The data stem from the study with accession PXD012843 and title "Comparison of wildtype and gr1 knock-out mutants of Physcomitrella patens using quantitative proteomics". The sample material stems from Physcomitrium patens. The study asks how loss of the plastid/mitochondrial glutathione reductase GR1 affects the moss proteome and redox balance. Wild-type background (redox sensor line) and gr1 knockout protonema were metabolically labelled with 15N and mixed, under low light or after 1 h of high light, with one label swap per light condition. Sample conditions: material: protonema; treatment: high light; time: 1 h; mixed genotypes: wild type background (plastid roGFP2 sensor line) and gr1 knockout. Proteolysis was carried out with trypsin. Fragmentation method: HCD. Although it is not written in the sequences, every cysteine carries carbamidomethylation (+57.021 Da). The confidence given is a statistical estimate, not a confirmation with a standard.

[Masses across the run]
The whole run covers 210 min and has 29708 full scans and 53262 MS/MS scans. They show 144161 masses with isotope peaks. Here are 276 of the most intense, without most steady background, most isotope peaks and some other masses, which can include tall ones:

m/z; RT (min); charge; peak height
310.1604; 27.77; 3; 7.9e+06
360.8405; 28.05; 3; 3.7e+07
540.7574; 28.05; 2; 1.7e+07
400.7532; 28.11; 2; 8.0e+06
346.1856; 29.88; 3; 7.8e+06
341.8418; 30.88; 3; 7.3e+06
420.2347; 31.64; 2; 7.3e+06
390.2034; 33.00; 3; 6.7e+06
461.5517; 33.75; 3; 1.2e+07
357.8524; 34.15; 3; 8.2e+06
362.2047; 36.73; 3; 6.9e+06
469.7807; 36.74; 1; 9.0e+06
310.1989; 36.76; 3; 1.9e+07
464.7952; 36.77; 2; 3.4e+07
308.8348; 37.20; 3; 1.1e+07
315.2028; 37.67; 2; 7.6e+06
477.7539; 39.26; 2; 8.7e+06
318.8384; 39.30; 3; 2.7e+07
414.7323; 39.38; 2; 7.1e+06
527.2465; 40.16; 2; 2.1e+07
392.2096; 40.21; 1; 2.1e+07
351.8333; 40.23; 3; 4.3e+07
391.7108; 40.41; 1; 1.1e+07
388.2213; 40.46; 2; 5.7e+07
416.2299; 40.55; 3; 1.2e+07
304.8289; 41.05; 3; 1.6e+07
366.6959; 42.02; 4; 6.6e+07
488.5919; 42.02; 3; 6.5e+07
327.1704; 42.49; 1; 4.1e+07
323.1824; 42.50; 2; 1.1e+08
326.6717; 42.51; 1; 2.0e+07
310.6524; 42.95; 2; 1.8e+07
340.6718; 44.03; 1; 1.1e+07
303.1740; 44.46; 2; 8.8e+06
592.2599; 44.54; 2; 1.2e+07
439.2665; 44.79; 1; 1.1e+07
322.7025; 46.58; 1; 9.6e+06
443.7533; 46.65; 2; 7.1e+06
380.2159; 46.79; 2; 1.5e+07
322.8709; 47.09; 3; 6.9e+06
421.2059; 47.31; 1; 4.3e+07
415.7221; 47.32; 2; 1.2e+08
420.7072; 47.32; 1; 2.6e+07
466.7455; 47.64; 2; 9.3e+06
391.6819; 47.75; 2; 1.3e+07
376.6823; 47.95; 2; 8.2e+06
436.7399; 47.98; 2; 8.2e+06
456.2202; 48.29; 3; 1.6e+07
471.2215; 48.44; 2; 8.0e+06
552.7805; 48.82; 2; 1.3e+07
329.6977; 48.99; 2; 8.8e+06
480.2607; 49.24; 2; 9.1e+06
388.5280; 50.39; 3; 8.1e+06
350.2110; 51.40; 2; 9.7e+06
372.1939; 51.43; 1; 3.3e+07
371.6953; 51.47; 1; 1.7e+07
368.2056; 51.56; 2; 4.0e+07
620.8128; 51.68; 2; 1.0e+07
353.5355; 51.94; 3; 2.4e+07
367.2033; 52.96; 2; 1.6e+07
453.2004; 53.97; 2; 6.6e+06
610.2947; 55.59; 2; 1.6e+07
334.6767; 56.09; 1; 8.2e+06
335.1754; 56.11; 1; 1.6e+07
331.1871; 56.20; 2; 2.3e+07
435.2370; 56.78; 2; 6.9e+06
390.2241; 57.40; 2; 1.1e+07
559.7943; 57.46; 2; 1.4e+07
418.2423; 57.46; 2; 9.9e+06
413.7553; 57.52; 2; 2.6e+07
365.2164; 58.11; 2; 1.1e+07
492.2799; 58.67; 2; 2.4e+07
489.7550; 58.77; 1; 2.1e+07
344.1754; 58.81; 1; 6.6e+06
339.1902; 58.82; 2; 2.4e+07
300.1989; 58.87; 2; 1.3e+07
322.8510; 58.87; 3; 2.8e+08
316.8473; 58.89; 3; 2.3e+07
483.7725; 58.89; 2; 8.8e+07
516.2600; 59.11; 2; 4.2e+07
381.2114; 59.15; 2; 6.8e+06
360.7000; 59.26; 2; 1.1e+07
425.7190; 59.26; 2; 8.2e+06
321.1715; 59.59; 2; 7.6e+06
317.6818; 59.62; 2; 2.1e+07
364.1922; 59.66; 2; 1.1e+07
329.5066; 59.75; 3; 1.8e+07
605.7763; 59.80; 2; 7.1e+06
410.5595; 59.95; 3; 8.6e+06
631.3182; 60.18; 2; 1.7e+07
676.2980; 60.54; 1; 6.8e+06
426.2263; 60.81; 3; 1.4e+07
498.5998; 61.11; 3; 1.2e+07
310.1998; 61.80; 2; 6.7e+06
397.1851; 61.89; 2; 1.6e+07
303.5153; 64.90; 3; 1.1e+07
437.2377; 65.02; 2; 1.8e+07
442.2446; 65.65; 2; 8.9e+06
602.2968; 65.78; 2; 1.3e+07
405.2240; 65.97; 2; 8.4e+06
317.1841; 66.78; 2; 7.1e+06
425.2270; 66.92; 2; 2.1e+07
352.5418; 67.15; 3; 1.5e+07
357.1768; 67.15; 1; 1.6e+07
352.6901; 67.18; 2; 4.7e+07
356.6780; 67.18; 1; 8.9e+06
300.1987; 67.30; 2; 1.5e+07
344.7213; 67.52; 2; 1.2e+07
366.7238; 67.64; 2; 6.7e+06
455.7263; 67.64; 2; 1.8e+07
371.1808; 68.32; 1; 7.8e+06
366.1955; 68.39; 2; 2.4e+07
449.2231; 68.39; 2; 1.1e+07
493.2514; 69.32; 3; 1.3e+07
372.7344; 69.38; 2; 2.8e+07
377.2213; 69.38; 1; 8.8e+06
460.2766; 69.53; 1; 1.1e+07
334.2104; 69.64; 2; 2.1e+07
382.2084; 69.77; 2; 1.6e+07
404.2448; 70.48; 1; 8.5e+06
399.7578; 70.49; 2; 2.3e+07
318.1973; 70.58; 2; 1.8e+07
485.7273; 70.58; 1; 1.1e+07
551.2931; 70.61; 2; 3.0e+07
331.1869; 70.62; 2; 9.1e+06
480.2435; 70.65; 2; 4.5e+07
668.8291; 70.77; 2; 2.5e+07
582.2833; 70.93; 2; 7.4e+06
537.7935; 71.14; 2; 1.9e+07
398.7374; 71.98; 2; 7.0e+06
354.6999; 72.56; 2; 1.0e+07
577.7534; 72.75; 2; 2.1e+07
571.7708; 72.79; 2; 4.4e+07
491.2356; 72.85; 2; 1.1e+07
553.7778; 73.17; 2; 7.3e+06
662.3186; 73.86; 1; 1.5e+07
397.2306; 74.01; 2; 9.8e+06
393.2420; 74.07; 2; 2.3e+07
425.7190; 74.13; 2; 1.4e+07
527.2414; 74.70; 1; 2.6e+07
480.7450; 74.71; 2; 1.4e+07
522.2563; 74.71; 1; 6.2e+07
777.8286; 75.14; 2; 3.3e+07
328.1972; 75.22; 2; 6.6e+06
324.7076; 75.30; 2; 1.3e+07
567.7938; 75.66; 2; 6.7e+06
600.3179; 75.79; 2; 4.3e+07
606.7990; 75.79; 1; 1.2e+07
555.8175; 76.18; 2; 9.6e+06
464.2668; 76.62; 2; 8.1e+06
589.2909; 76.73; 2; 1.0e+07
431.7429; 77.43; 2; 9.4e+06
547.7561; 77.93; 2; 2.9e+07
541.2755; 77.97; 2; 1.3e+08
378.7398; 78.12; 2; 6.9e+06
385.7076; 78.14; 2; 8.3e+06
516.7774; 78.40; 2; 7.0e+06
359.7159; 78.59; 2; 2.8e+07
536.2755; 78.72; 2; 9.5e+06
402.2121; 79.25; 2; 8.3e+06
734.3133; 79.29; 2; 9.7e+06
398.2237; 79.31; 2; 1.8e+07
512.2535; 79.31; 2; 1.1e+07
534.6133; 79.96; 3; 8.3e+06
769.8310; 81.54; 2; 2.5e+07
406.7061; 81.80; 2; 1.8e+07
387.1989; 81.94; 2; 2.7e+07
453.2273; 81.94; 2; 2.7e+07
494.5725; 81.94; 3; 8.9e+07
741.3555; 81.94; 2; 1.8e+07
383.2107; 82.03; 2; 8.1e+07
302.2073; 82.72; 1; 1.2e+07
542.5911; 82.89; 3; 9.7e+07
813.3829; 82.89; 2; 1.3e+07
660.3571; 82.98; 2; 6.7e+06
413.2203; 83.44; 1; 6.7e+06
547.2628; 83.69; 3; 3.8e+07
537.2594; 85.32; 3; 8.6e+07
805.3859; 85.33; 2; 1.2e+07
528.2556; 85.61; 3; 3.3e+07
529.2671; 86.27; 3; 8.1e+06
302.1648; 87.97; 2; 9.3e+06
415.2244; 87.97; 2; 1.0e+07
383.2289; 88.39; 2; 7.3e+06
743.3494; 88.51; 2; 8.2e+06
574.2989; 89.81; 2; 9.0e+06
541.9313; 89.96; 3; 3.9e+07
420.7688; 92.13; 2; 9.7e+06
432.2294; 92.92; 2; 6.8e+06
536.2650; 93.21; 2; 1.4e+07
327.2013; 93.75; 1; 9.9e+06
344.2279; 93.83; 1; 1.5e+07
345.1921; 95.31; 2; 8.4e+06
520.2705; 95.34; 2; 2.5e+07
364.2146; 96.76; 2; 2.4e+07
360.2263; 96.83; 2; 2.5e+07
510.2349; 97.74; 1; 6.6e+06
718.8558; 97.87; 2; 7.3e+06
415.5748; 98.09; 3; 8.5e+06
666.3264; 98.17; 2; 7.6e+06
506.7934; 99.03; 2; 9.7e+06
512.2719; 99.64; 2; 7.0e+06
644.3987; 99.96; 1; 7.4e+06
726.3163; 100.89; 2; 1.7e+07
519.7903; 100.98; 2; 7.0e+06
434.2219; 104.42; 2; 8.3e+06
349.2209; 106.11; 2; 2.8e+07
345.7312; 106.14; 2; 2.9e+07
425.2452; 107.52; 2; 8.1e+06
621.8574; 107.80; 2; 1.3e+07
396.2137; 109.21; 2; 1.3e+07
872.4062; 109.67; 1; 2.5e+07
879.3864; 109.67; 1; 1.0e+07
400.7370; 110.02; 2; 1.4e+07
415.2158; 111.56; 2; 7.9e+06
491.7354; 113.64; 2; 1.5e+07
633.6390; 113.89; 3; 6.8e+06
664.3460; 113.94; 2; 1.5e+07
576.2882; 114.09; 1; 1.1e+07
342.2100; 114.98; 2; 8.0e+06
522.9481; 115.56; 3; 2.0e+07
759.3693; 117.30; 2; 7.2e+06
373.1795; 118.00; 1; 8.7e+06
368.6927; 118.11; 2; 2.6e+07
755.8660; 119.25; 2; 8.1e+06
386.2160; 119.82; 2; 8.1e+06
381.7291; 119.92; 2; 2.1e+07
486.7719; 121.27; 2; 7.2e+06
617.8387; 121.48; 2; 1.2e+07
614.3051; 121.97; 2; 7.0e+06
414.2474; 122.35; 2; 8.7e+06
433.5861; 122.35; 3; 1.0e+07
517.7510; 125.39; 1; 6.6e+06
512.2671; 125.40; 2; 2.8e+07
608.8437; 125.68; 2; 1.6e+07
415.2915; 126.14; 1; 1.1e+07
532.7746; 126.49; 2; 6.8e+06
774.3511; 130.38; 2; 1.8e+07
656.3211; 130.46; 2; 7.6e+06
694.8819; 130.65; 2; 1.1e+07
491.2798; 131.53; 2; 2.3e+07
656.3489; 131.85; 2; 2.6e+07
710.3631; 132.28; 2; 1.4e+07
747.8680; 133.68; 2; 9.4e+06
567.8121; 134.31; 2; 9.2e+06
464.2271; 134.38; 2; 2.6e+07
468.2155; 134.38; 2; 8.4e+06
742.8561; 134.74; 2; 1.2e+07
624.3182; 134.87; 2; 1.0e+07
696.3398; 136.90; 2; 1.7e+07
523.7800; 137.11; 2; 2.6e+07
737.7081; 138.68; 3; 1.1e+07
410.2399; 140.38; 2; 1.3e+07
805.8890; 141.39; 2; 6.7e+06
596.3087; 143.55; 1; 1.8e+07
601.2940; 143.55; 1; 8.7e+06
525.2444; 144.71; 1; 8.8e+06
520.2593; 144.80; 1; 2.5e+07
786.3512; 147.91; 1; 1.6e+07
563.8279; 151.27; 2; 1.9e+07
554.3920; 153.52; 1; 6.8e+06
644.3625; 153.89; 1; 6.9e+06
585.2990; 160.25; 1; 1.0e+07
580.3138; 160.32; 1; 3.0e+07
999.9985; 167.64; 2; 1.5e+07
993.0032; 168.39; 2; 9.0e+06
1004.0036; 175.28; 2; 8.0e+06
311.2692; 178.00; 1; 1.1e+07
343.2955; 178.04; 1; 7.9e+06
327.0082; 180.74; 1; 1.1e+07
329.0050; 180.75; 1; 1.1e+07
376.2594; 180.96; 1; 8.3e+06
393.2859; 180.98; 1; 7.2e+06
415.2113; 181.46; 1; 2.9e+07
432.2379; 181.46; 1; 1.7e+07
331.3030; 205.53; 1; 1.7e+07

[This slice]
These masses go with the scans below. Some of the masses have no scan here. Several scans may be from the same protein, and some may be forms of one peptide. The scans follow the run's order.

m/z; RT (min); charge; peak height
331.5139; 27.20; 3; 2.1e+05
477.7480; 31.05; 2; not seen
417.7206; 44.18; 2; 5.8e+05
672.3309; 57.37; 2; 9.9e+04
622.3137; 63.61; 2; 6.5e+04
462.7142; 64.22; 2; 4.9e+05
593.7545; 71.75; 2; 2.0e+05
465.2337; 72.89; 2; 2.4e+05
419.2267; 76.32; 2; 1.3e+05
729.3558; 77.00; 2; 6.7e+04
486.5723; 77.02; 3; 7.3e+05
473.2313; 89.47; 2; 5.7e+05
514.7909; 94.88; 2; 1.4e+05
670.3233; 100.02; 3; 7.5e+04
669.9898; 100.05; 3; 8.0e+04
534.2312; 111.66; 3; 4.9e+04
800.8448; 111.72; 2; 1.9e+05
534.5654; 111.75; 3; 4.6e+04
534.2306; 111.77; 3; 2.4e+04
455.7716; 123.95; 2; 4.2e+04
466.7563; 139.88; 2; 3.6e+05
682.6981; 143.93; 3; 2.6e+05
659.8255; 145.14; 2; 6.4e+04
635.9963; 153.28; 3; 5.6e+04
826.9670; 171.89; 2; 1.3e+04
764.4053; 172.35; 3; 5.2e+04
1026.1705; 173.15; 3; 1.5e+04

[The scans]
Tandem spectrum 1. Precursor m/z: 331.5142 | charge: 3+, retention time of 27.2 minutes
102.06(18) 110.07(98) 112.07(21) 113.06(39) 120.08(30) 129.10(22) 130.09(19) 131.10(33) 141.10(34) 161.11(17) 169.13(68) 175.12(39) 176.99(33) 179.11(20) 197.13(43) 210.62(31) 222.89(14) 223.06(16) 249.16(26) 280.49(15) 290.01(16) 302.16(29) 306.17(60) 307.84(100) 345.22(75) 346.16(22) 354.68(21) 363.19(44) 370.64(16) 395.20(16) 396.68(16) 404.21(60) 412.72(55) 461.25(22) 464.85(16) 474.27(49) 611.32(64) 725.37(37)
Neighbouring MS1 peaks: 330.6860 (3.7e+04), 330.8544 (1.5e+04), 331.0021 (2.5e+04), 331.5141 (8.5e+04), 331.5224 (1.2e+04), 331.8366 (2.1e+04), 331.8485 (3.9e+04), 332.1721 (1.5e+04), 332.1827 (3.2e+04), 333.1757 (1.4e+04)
Matches:
1. APVNHEGIR [99%]
Source protein: phosphoglucomutase (alpha-D-glucose-1,6-bisphosphate-dependent) (LOC112273514, A0A7I4FD23)
Matched peaks: 175.12: y1 | 345.22: y3 | 474.27: y4 | 611.32: y5 | 306.17: y5^2+ | 725.37: y6 | 363.19: y6^2+ | 412.72: y7^2+ | 461.25: y8^2+ | 307.84: y8^3+ | 354.68: y6-NH3^2+ | 404.21: y7-NH3^2+ | 141.10: a2 | 169.13: PV-CO internal | 197.13: PV internal | 102.06: E immonium | 110.07: H immonium

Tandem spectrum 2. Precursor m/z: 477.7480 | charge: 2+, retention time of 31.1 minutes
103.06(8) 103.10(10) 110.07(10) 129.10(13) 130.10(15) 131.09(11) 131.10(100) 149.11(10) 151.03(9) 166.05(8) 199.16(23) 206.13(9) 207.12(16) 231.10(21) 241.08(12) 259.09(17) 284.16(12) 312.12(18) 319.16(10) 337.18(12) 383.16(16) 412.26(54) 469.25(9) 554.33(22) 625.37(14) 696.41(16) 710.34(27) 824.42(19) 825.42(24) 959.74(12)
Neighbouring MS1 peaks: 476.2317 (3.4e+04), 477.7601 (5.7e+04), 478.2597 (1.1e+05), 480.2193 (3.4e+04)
Matches:
1. EEAAAAPPAK [90%]
Source protein: Uncharacterized protein (LOC112277048, A0A2K1IHL7)
Matched peaks: 412.26: y4 | 554.33: y6 | 625.37: y7 | 696.41: y8 | 259.09: b2 | 129.10: y1-H2O | 241.08: b2-H2O | 312.12: b3-H2O | 383.16: b4-H2O | 231.10: a2

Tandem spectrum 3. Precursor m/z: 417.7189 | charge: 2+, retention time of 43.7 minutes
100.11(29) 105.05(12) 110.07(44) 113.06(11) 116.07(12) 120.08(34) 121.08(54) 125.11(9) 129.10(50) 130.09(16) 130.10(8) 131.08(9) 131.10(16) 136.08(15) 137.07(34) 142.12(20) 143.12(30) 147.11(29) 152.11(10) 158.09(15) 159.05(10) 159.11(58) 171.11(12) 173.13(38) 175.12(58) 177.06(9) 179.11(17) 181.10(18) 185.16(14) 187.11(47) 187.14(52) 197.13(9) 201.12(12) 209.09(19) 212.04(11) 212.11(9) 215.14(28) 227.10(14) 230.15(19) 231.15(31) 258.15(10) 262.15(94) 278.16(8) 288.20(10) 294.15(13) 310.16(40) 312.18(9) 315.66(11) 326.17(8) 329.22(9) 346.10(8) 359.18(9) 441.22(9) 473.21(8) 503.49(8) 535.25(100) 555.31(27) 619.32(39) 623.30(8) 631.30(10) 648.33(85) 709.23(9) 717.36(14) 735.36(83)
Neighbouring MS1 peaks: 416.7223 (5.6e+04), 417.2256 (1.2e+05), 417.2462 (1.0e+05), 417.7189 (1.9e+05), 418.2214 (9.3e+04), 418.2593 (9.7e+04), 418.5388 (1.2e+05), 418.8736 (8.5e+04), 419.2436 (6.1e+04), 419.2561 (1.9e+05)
Matches:
1. VSLGTDSR [98%]
Source protein: phosphoglucomutase (alpha-D-glucose-1,6-bisphosphate-dependent) (LOC112273514, A0A7I4FD23)
Matched peaks: 175.12: y1 | 262.15: y2 | 535.25: y5 | 648.33: y6 | 735.36: y7 | 187.11: b2 | 158.09: y1-NH3 | 631.30: y6-NH3 | 315.66: y6-H2O^2+ | 359.18: y7-H2O^2+ | 159.11: a2 | 258.15: SLG internal

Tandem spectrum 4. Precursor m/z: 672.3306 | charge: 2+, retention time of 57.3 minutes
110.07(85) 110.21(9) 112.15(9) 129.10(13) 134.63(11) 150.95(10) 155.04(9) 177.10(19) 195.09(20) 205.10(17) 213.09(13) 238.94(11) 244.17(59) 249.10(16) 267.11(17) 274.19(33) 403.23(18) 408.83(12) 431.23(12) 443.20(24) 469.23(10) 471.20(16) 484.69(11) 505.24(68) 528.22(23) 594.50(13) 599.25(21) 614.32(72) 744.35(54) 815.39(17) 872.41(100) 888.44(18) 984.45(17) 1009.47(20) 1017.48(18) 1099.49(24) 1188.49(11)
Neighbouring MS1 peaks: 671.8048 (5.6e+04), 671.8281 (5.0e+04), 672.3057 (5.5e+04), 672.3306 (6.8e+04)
Matches:
1. DPLEETREEPK isolated at M+1 [99%]
Source protein: DUF3598 domain-containing protein (LOC112284125, A0A7I4E2S8)
Matched peaks: 244.17: y2 | 888.44: y7 | 1017.48: y8 | 614.32: y10^2+ | 213.09: b2 | 1099.49: b9 | 129.10: y1-H2O | 469.23: PLEE internal

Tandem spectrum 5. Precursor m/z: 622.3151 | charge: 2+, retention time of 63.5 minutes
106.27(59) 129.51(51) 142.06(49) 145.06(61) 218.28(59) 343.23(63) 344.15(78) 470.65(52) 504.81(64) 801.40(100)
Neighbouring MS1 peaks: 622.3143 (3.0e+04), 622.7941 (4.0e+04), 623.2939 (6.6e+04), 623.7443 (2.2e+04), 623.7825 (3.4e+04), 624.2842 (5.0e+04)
Matches:
1. SGAGAVEAEEPVK [90%]
Source protein: S1 motif domain-containing protein (LOC112291297, A0A2K1JKB1)
Matched peaks: 343.23: y3 | 801.40: y7 | 145.06: b2 | 344.15: b5

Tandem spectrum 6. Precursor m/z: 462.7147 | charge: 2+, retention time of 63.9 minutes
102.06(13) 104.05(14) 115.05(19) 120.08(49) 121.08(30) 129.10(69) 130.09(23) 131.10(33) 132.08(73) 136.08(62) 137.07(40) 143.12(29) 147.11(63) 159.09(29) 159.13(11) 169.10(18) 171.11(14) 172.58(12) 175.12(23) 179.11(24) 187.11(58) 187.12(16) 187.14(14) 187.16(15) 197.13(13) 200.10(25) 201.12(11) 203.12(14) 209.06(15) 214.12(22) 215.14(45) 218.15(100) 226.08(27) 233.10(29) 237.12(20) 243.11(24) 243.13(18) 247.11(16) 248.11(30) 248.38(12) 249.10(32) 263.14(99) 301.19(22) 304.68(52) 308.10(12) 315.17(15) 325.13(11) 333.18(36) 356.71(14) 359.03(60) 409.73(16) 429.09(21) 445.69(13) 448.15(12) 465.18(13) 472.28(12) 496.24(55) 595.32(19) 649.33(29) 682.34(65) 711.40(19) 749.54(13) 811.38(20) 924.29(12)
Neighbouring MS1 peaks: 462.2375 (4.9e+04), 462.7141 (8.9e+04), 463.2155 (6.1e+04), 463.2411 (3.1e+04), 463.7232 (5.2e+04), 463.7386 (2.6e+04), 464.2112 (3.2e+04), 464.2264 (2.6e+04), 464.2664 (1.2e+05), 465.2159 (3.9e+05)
Matches:
1. NQWYDAK [99%]
Source protein: DUF3598 domain-containing protein (LOC112284125, A0A7I4E2S8)
Matched peaks: 147.11: y1 | 218.15: y2 | 333.18: y3 | 496.24: y4 | 243.11: b2 | 129.10: y1-H2O | 130.09: y1-NH3 | 201.12: y2-NH3 | 315.17: y3-H2O | 226.08: b2-NH3 | 465.18: WYD internal | 136.08: Y immonium | 159.09: W immonium

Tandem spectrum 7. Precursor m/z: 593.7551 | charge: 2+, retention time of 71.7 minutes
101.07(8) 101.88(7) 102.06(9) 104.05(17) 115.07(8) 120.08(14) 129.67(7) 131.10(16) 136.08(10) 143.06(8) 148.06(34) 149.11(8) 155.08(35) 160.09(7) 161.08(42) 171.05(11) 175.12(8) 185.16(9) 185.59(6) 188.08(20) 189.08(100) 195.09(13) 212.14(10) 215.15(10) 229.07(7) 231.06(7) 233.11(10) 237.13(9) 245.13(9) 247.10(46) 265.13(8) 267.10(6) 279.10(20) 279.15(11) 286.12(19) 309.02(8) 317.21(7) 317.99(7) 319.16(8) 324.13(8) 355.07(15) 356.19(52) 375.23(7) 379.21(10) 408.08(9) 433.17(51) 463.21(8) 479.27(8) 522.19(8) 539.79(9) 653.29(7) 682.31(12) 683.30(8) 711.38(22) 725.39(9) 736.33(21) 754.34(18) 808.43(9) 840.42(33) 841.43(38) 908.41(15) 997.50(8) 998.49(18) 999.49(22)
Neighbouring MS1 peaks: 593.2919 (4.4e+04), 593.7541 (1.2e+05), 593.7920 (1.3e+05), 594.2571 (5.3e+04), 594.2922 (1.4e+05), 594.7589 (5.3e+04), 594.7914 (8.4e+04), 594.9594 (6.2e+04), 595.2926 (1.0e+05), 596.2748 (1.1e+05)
Matches:
1. GHEESITPGME [99%]
Source protein: DUF3598 domain-containing protein (LOC112284125, A0A7I4E2S8)
Matched peaks: 148.06: y1 | 279.10: y2 | 433.17: y4 | 195.09: b2 | 324.13: b3 | 653.29: b6 | 754.34: b7 | 908.41: b9 | 522.19: b5-H2O | 736.33: b7-H2O | 286.12: PGM internal | 102.06: E immonium | 104.05: M immonium

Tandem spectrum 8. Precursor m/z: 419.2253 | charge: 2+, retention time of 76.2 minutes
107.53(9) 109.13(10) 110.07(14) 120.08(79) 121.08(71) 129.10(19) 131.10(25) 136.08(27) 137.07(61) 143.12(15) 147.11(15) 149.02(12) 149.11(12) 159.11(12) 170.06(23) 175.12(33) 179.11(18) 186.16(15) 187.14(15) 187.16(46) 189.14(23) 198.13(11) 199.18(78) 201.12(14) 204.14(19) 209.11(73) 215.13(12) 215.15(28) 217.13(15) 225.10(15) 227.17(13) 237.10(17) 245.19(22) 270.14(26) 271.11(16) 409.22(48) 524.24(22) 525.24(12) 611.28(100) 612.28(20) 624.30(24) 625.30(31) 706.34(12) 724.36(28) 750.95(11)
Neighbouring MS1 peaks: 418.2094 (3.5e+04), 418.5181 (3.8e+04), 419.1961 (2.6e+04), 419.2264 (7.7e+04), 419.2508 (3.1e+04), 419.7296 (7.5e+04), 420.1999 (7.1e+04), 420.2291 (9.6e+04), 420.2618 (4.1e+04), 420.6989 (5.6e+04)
Matches:
1. IISDSFR [95%]
Source protein: PsbP C-terminal domain-containing protein (LOC112278852, A0A2K1L2L6)
Matched peaks: 175.12: y1 | 409.22: y3 | 524.24: y4 | 611.28: y5 | 724.36: y6 | 227.17: b2 | 706.34: y6-H2O | 199.18: a2 | 120.08: F immonium

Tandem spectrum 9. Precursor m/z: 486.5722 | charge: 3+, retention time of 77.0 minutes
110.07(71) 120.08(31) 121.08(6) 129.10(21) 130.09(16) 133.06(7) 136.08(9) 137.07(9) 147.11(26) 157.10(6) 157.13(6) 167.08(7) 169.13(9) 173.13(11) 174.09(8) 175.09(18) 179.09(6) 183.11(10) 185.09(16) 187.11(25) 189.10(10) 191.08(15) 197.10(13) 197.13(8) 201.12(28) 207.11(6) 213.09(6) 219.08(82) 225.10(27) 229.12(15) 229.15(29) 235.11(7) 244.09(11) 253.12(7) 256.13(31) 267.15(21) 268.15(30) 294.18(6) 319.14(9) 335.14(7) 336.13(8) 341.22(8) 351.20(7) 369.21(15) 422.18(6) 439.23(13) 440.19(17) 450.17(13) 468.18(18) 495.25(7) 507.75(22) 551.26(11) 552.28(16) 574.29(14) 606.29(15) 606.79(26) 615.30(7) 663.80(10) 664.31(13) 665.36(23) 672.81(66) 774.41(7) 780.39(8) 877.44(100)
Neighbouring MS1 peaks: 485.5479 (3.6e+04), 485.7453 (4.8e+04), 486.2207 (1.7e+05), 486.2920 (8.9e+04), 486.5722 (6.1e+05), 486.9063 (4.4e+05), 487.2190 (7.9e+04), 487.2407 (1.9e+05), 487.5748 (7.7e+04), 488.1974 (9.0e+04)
Matches:
1. IDQSHPDIGSGGFK [99%]
Source protein: phosphoglucomutase (alpha-D-glucose-1,6-bisphosphate-dependent) (LOC112273514, A0A7I4FD23)
Matched peaks: 147.11: y1 | 294.18: y2 | 351.20: y3 | 495.25: y5 | 552.28: y6 | 665.36: y7 | 780.39: y8 | 877.44: y9 | 439.23: y9^2+ | 507.75: y10^2+ | 551.26: y11^2+ | 615.30: y12^2+ | 672.81: y13^2+ | 229.12: b2 | 129.10: y1-H2O | 130.09: y1-NH3 | 606.29: y12-H2O^2+ | 606.79: y12-NH3^2+ | 663.80: y13-H2O^2+ | 664.31: y13-NH3^2+ | 201.12: a2 | 185.09: PD-CO internal | 197.10: SH-CO internal | 213.09: PD internal | 225.10: SH internal | 244.09: DQ internal | 468.18: DQSH internal | 110.07: H immonium | 120.08: F immonium

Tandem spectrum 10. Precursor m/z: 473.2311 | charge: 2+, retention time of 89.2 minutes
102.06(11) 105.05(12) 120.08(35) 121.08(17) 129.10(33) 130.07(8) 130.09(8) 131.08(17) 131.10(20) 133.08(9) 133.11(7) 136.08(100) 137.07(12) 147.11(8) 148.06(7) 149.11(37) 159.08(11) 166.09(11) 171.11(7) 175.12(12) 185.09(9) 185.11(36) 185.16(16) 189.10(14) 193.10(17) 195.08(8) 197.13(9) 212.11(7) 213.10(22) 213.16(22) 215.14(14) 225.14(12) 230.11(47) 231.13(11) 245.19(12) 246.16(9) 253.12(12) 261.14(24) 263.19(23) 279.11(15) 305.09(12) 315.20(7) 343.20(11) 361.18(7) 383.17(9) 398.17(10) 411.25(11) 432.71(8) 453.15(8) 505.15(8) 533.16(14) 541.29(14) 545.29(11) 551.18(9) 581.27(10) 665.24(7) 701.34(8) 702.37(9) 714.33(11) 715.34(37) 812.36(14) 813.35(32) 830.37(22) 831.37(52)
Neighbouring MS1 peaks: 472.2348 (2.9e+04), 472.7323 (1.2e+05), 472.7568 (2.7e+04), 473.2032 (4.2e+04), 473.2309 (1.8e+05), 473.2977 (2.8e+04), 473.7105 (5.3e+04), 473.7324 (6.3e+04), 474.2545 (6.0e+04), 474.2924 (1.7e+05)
Matches: unknown

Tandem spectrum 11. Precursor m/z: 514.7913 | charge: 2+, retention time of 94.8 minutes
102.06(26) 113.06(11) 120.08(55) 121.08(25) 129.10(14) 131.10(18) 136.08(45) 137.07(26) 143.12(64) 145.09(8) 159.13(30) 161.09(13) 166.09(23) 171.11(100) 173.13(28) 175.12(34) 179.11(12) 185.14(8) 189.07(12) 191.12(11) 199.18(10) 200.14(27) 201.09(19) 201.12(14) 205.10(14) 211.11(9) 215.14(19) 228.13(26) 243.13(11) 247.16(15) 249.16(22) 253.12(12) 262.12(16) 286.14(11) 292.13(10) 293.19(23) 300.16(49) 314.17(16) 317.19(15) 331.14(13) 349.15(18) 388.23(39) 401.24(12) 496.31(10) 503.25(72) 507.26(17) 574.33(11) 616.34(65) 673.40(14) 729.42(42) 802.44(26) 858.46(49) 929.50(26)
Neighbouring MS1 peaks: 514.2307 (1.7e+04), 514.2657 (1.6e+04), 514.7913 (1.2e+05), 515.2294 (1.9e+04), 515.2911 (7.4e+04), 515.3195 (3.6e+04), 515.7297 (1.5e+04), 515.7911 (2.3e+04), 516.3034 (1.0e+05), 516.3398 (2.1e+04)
Matches:
1. VAELIDAAAR [99%]
Source protein: PsbP C-terminal domain-containing protein (LOC112278852, A0A2K1L2L6)
Matched peaks: 175.12: y1 | 317.19: y3 | 388.23: y4 | 503.25: y5 | 616.34: y6 | 729.42: y7 | 858.46: y8 | 929.50: y9 | 171.11: b2 | 300.16: b3 | 143.12: a2 | 201.09: AE internal | 215.14: EL-CO internal | 243.13: EL internal | 314.17: AEL internal | 102.06: E immonium

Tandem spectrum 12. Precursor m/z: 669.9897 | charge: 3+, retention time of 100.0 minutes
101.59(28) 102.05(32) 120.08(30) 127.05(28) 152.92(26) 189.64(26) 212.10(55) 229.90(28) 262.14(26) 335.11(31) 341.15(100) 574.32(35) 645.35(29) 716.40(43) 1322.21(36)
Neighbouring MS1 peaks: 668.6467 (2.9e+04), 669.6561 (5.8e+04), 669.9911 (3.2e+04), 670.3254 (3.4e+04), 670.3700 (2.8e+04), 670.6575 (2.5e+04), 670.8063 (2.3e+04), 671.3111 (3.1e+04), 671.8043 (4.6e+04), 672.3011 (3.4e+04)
Matches:
1. IYHVMSNESTEAAAAVADK isolated at M+1 [60%]
2. anything else [40%]
Source protein: phosphoglucomutase (alpha-D-glucose-1,6-bisphosphate-dependent) (LOC112273514, A0A7I4FD23), if the peptide is right
Matched peaks: 262.14: y2 | 574.32: y6 | 645.35: y7 | 716.40: y8 | 102.05: E immonium

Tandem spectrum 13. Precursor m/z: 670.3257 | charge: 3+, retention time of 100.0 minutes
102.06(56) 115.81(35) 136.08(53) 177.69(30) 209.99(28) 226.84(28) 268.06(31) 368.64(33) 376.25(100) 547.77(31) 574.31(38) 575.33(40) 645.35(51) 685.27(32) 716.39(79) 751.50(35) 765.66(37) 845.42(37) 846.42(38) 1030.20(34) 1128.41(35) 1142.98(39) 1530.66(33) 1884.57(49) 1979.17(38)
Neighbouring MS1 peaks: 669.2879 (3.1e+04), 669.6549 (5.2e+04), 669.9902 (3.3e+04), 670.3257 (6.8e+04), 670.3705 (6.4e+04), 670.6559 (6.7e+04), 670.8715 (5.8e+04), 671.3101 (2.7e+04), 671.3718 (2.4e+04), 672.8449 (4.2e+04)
Matches:
1. IYHVMSNESTEAAAAVADK isolated at M+2 [60%]
2. anything else [40%]
Source protein: phosphoglucomutase (alpha-D-glucose-1,6-bisphosphate-dependent) (LOC112273514, A0A7I4FD23), if the peptide is right
Matched peaks: 574.31: y6 | 645.35: y7 | 716.39: y8 | 845.42: y9 | 102.06: E immonium | 136.08: Y immonium

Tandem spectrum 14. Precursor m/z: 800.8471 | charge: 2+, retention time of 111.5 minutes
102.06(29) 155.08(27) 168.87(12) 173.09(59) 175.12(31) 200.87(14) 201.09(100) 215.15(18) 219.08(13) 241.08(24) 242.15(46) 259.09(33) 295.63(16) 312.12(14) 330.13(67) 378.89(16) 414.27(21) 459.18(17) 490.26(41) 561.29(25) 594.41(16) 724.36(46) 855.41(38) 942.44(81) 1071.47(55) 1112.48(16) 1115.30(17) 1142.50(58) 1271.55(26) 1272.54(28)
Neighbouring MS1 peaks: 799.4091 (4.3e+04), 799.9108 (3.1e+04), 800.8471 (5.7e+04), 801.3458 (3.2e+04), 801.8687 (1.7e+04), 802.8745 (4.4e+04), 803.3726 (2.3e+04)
Matches:
1. AEEEAESMYASIDR [99%]
Source protein: Sigma 54 modulation/S30EA ribosomal protein C-terminal domain-containing protein (LOC112295268, A0A2K1J211)
Matched peaks: 175.12: y1 | 490.26: y4 | 561.29: y5 | 724.36: y6 | 855.41: y7 | 942.44: y8 | 1071.47: y9 | 1142.50: y10 | 1271.55: y11 | 201.09: b2 | 330.13: b3 | 459.18: b4 | 312.12: b3-H2O | 173.09: a2 | 219.08: SM internal | 241.08: EE-H2O internal | 259.09: EE internal | 102.06: E immonium

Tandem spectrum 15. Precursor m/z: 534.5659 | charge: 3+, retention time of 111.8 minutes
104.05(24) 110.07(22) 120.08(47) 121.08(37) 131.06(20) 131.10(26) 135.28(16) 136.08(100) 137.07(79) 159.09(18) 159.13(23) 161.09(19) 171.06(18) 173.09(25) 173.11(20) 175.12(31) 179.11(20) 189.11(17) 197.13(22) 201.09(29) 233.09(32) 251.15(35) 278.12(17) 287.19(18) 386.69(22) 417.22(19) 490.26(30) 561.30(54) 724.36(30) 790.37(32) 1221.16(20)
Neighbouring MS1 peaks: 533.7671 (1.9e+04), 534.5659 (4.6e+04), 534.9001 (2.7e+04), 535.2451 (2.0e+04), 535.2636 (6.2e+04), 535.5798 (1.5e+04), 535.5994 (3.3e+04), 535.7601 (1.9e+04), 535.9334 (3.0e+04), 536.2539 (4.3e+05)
Matches:
1. AEEEAESMYASIDR isolated at M+1 [90%]
Source protein: Sigma 54 modulation/S30EA ribosomal protein C-terminal domain-containing protein (LOC112295268, A0A2K1J211)
Matched peaks: 175.12: y1 | 490.26: y4 | 561.30: y5 | 724.36: y6 | 201.09: b2 | 173.09: a2 | 104.05: M immonium | 136.08: Y immonium

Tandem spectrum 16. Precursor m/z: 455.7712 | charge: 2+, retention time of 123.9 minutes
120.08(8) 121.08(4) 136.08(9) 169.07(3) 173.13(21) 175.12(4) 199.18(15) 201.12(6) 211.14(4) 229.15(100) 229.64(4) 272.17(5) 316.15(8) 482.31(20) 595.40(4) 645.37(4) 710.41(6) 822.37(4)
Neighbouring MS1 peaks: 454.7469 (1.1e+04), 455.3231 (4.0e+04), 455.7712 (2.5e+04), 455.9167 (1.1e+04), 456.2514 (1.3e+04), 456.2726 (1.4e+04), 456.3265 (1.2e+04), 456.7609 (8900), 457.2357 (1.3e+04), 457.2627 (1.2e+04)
Matches:
1. SLDLPPIR [99%]
Source protein: PsbP C-terminal domain-containing protein (LOC112278852, A0A2K1L2L6)
Matched peaks: 175.12: y1 | 482.31: y4 | 595.40: y5 | 710.41: y6 | 201.12: b2 | 316.15: b3 | 173.13: a2

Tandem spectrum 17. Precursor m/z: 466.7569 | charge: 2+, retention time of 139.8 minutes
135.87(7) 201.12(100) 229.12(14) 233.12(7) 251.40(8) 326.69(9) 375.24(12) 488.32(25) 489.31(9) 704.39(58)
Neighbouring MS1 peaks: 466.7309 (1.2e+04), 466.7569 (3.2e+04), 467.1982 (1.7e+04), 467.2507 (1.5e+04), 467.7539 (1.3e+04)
Matches:
1. DITDILSR [90%]
Source protein: phosphoglucomutase (alpha-D-glucose-1,6-bisphosphate-dependent) (LOC112273514, A0A7I4FD23)
Matched peaks: 375.24: y3 | 488.32: y4 | 704.39: y6 | 229.12: b2 | 201.12: a2

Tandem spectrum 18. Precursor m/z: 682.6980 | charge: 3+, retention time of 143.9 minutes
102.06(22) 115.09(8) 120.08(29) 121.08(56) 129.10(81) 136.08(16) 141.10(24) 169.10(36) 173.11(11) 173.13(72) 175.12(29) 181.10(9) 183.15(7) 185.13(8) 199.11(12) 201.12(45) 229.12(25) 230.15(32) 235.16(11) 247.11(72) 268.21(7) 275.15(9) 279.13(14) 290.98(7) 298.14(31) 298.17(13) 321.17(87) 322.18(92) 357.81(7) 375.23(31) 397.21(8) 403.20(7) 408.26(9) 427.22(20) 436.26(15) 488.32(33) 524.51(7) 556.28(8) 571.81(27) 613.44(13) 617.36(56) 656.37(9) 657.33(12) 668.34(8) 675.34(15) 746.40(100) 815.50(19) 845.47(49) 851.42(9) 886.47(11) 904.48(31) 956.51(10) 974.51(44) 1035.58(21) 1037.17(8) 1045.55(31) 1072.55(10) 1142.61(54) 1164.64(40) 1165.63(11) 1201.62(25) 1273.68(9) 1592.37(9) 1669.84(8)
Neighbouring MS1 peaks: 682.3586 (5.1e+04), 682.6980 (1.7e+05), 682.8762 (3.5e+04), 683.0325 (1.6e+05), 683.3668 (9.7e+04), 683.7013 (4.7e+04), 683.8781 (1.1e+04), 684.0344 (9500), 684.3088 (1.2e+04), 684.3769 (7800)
Matches:
1. TKPTVEFTPAEVEELTVR [99%]
Source protein: malate dehydrogenase (PHYPA_018230, A0A2K1JH02)
Matched peaks: 175.12: y1 | 375.23: y3 | 488.32: y4 | 617.36: y5 | 746.40: y6 | 845.47: y7 | 974.51: y8 | 1045.55: y9 | 1142.61: y10 | 571.81: y10^2+ | 230.15: b2 | 656.37: b6 | 904.48: b8 | 1072.55: b10 | 1201.62: b11 | 956.51: y8-H2O | 886.47: b8-H2O | 298.14: PAE internal | 397.21: PAEV internal | 427.22: PTVE internal | 675.34: PTVEFT internal | 102.06: E immonium | 120.08: F immonium

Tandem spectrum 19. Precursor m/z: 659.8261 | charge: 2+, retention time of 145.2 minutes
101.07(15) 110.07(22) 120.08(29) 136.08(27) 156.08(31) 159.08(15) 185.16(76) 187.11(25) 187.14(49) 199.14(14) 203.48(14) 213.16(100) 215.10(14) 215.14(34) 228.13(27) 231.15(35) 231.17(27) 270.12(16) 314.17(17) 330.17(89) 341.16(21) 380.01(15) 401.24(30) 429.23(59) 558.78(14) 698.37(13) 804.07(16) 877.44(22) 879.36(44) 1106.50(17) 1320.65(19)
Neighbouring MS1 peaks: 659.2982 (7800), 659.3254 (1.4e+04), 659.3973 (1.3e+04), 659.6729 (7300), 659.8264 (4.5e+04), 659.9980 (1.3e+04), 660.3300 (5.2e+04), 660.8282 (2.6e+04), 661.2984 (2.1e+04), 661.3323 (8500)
Matches:
1. VLVQFEDFANH [99%]
Source protein: Malic enzyme (PHYPA_010488, A0A2K1KC11)
Matched peaks: 156.08: y1 | 270.12: y2 | 341.16: y3 | 879.36: y7 | 213.16: b2 | 185.16: a2 | 101.07: Q immonium | 110.07: H immonium | 120.08: F immonium

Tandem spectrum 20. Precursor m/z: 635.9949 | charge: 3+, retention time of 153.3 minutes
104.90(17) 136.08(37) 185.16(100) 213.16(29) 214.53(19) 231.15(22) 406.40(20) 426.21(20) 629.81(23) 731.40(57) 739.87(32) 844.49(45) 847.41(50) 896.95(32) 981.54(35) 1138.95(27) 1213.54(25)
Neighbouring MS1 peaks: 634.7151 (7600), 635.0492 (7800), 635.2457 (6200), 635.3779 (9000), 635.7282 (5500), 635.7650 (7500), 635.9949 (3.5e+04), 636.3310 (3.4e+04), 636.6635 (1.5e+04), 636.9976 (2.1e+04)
Matches:
1. IVDTYGFEHLSAGDLLR [90%]
Source protein: UMP-CMP kinase (LOC112286314, A9TBK1)
Matched peaks: 731.40: y7 | 844.49: y8 | 981.54: y9 | 847.41: y15^2+ | 896.95: y16^2+ | 213.16: b2 | 185.16: a2 | 136.08: Y immonium

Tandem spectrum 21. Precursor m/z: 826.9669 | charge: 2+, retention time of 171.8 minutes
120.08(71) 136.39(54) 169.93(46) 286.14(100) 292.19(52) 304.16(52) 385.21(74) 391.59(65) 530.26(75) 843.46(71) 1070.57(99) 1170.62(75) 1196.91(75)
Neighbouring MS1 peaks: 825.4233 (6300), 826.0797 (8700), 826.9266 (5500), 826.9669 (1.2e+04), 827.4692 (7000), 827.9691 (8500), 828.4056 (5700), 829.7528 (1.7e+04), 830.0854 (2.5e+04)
Matches:
1. DGLVVVQVISIPEER [90%]
Source protein: Amine oxidase domain-containing protein (LOC112285276, A9SS10)
Matched peaks: 304.16: y2 | 530.26: y4 | 843.46: y7 | 1070.57: y9 | 286.14: b3 | 385.21: b4

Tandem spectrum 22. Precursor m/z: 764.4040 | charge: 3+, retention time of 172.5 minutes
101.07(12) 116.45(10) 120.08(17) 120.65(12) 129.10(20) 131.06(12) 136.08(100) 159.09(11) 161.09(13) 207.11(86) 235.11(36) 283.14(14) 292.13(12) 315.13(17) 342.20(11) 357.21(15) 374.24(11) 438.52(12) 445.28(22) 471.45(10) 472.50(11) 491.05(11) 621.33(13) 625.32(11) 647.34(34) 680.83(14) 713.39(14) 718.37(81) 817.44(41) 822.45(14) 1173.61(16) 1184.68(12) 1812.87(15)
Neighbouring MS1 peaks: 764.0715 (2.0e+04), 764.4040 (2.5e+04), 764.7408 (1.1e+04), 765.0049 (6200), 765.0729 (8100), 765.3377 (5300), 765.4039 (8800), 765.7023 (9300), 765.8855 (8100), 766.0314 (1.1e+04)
Matches:
1. AYGEQVLDKLDQLVASDANLK isolated at M+1 [90%]
Source protein: phosphoglucomutase (alpha-D-glucose-1,6-bisphosphate-dependent) (LOC112273514, A0A7I4FD23)
Matched peaks: 374.24: y3 | 445.28: y4 | 647.34: y6 | 718.37: y7 | 817.44: y8 | 1173.61: y11 | 235.11: b2 | 292.13: b3 | 680.83: b12^2+ | 129.10: y1-H2O | 357.21: y3-NH3 | 207.11: a2 | 315.13: GEQ internal | 101.07: Q immonium | 136.08: Y immonium

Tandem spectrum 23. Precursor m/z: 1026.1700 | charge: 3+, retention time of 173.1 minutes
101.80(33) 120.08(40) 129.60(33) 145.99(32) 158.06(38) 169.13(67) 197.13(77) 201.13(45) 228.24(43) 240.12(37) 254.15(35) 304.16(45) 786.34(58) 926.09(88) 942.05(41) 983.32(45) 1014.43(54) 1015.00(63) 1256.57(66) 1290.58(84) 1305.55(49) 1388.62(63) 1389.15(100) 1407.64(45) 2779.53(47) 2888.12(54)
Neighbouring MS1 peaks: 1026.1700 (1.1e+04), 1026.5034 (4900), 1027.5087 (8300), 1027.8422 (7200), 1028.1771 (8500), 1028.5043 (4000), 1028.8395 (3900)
Matches:
1. ISVPVGYDSEGM[Oxidation]LGTALLLEEVHDTEER isolated at M+1 [90%]
Source protein: DUF3598 domain-containing protein (LOC112284125, A0A7I4E2S8)
Matched peaks: 304.16: y2 | 786.34: y6 | 1014.43: y8 | 1256.57: y10 | 1015.00: y18^2+ | 1290.58: y23^2+ | 201.13: b2 | 254.15: PVG internal

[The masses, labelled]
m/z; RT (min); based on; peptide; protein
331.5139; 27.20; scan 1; APVNHEGIR; phosphoglucomutase (alpha-D-glucose-1,6-bisphosphate-dependent) (A0A7I4FD23)
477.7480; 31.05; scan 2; EEAAAAPPAK; Uncharacterized protein (A0A2K1IHL7)
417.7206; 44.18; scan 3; VSLGTDSR; phosphoglucomutase (alpha-D-glucose-1,6-bisphosphate-dependent) (A0A7I4FD23)
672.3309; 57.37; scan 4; DPLEETREEPK isolated at M+1; DUF3598 domain-containing protein (A0A7I4E2S8)
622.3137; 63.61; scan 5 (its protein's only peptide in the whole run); SGAGAVEAEEPVK; S1 motif domain-containing protein (A0A2K1JKB1) (rests on one peptide)
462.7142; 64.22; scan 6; NQWYDAK; DUF3598 domain-containing protein (A0A7I4E2S8)
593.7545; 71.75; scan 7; GHEESITPGME; DUF3598 domain-containing protein (A0A7I4E2S8)
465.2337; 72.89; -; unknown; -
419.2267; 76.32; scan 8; IISDSFR; PsbP C-terminal domain-containing protein (A0A2K1L2L6)
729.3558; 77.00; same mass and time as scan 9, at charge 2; IDQSHPDIGSGGFK; phosphoglucomutase (alpha-D-glucose-1,6-bisphosphate-dependent) (A0A7I4FD23)
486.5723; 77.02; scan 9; IDQSHPDIGSGGFK; phosphoglucomutase (alpha-D-glucose-1,6-bisphosphate-dependent) (A0A7I4FD23)
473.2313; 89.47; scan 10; unknown; -
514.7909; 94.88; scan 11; VAELIDAAAR; PsbP C-terminal domain-containing protein (A0A2K1L2L6)
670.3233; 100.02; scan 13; IYHVMSNESTEAAAAVADK isolated at M+2 (uncertain); phosphoglucomutase (alpha-D-glucose-1,6-bisphosphate-dependent) (A0A7I4FD23), if the peptide is right
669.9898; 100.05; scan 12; IYHVMSNESTEAAAAVADK isolated at M+1 (uncertain); phosphoglucomutase (alpha-D-glucose-1,6-bisphosphate-dependent) (A0A7I4FD23), if the peptide is right
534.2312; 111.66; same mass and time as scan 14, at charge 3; AEEEAESMYASIDR; Sigma 54 modulation/S30EA ribosomal protein C-terminal domain-containing protein (A0A2K1J211)
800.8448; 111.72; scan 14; AEEEAESMYASIDR; Sigma 54 modulation/S30EA ribosomal protein C-terminal domain-containing protein (A0A2K1J211)
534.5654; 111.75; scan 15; AEEEAESMYASIDR isolated at M+1; Sigma 54 modulation/S30EA ribosomal protein C-terminal domain-containing protein (A0A2K1J211)
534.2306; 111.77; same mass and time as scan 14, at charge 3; AEEEAESMYASIDR; Sigma 54 modulation/S30EA ribosomal protein C-terminal domain-containing protein (A0A2K1J211)
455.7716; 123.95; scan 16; SLDLPPIR; PsbP C-terminal domain-containing protein (A0A2K1L2L6)
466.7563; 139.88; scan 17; DITDILSR; phosphoglucomutase (alpha-D-glucose-1,6-bisphosphate-dependent) (A0A7I4FD23)
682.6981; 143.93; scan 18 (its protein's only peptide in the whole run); TKPTVEFTPAEVEELTVR; malate dehydrogenase (A0A2K1JH02) (rests on one peptide)
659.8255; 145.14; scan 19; VLVQFEDFANH; Malic enzyme (A0A2K1KC11)
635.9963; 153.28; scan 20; IVDTYGFEHLSAGDLLR; UMP-CMP kinase (A9TBK1)
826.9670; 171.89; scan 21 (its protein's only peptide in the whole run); DGLVVVQVISIPEER; Amine oxidase domain-containing protein (A9SS10) (rests on one peptide)
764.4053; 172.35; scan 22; AYGEQVLDKLDQLVASDANLK isolated at M+1; phosphoglucomutase (alpha-D-glucose-1,6-bisphosphate-dependent) (A0A7I4FD23)
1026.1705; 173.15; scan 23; ISVPVGYDSEGM[Oxidation]LGTALLLEEVHDTEER isolated at M+1; DUF3598 domain-containing protein (A0A7I4E2S8)

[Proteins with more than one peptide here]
- Scans 1, 3, 9, 17 and 22: 5 peptides of phosphoglucomutase (alpha-D-glucose-1,6-bisphosphate-dependent) (LOC112273514, A0A7I4FD23). These scans cover residues 147-154, 232-239, 515-549 and 551-559 of its 617 residues. Scans 12 and 13 may belong here too.
- Scans 4, 6, 7 and 23: 4 peptides of DUF3598 domain-containing protein (LOC112284125, A0A7I4E2S8). These scans cover residues 260-266, 340-367, 382-392 and 397-407 of its 491 residues.
- Scans 8, 11 and 16: 3 peptides of PsbP C-terminal domain-containing protein (LOC112278852, A0A2K1L2L6). These scans cover residues 153-160, 224-233 and 290-296 of its 301 residues.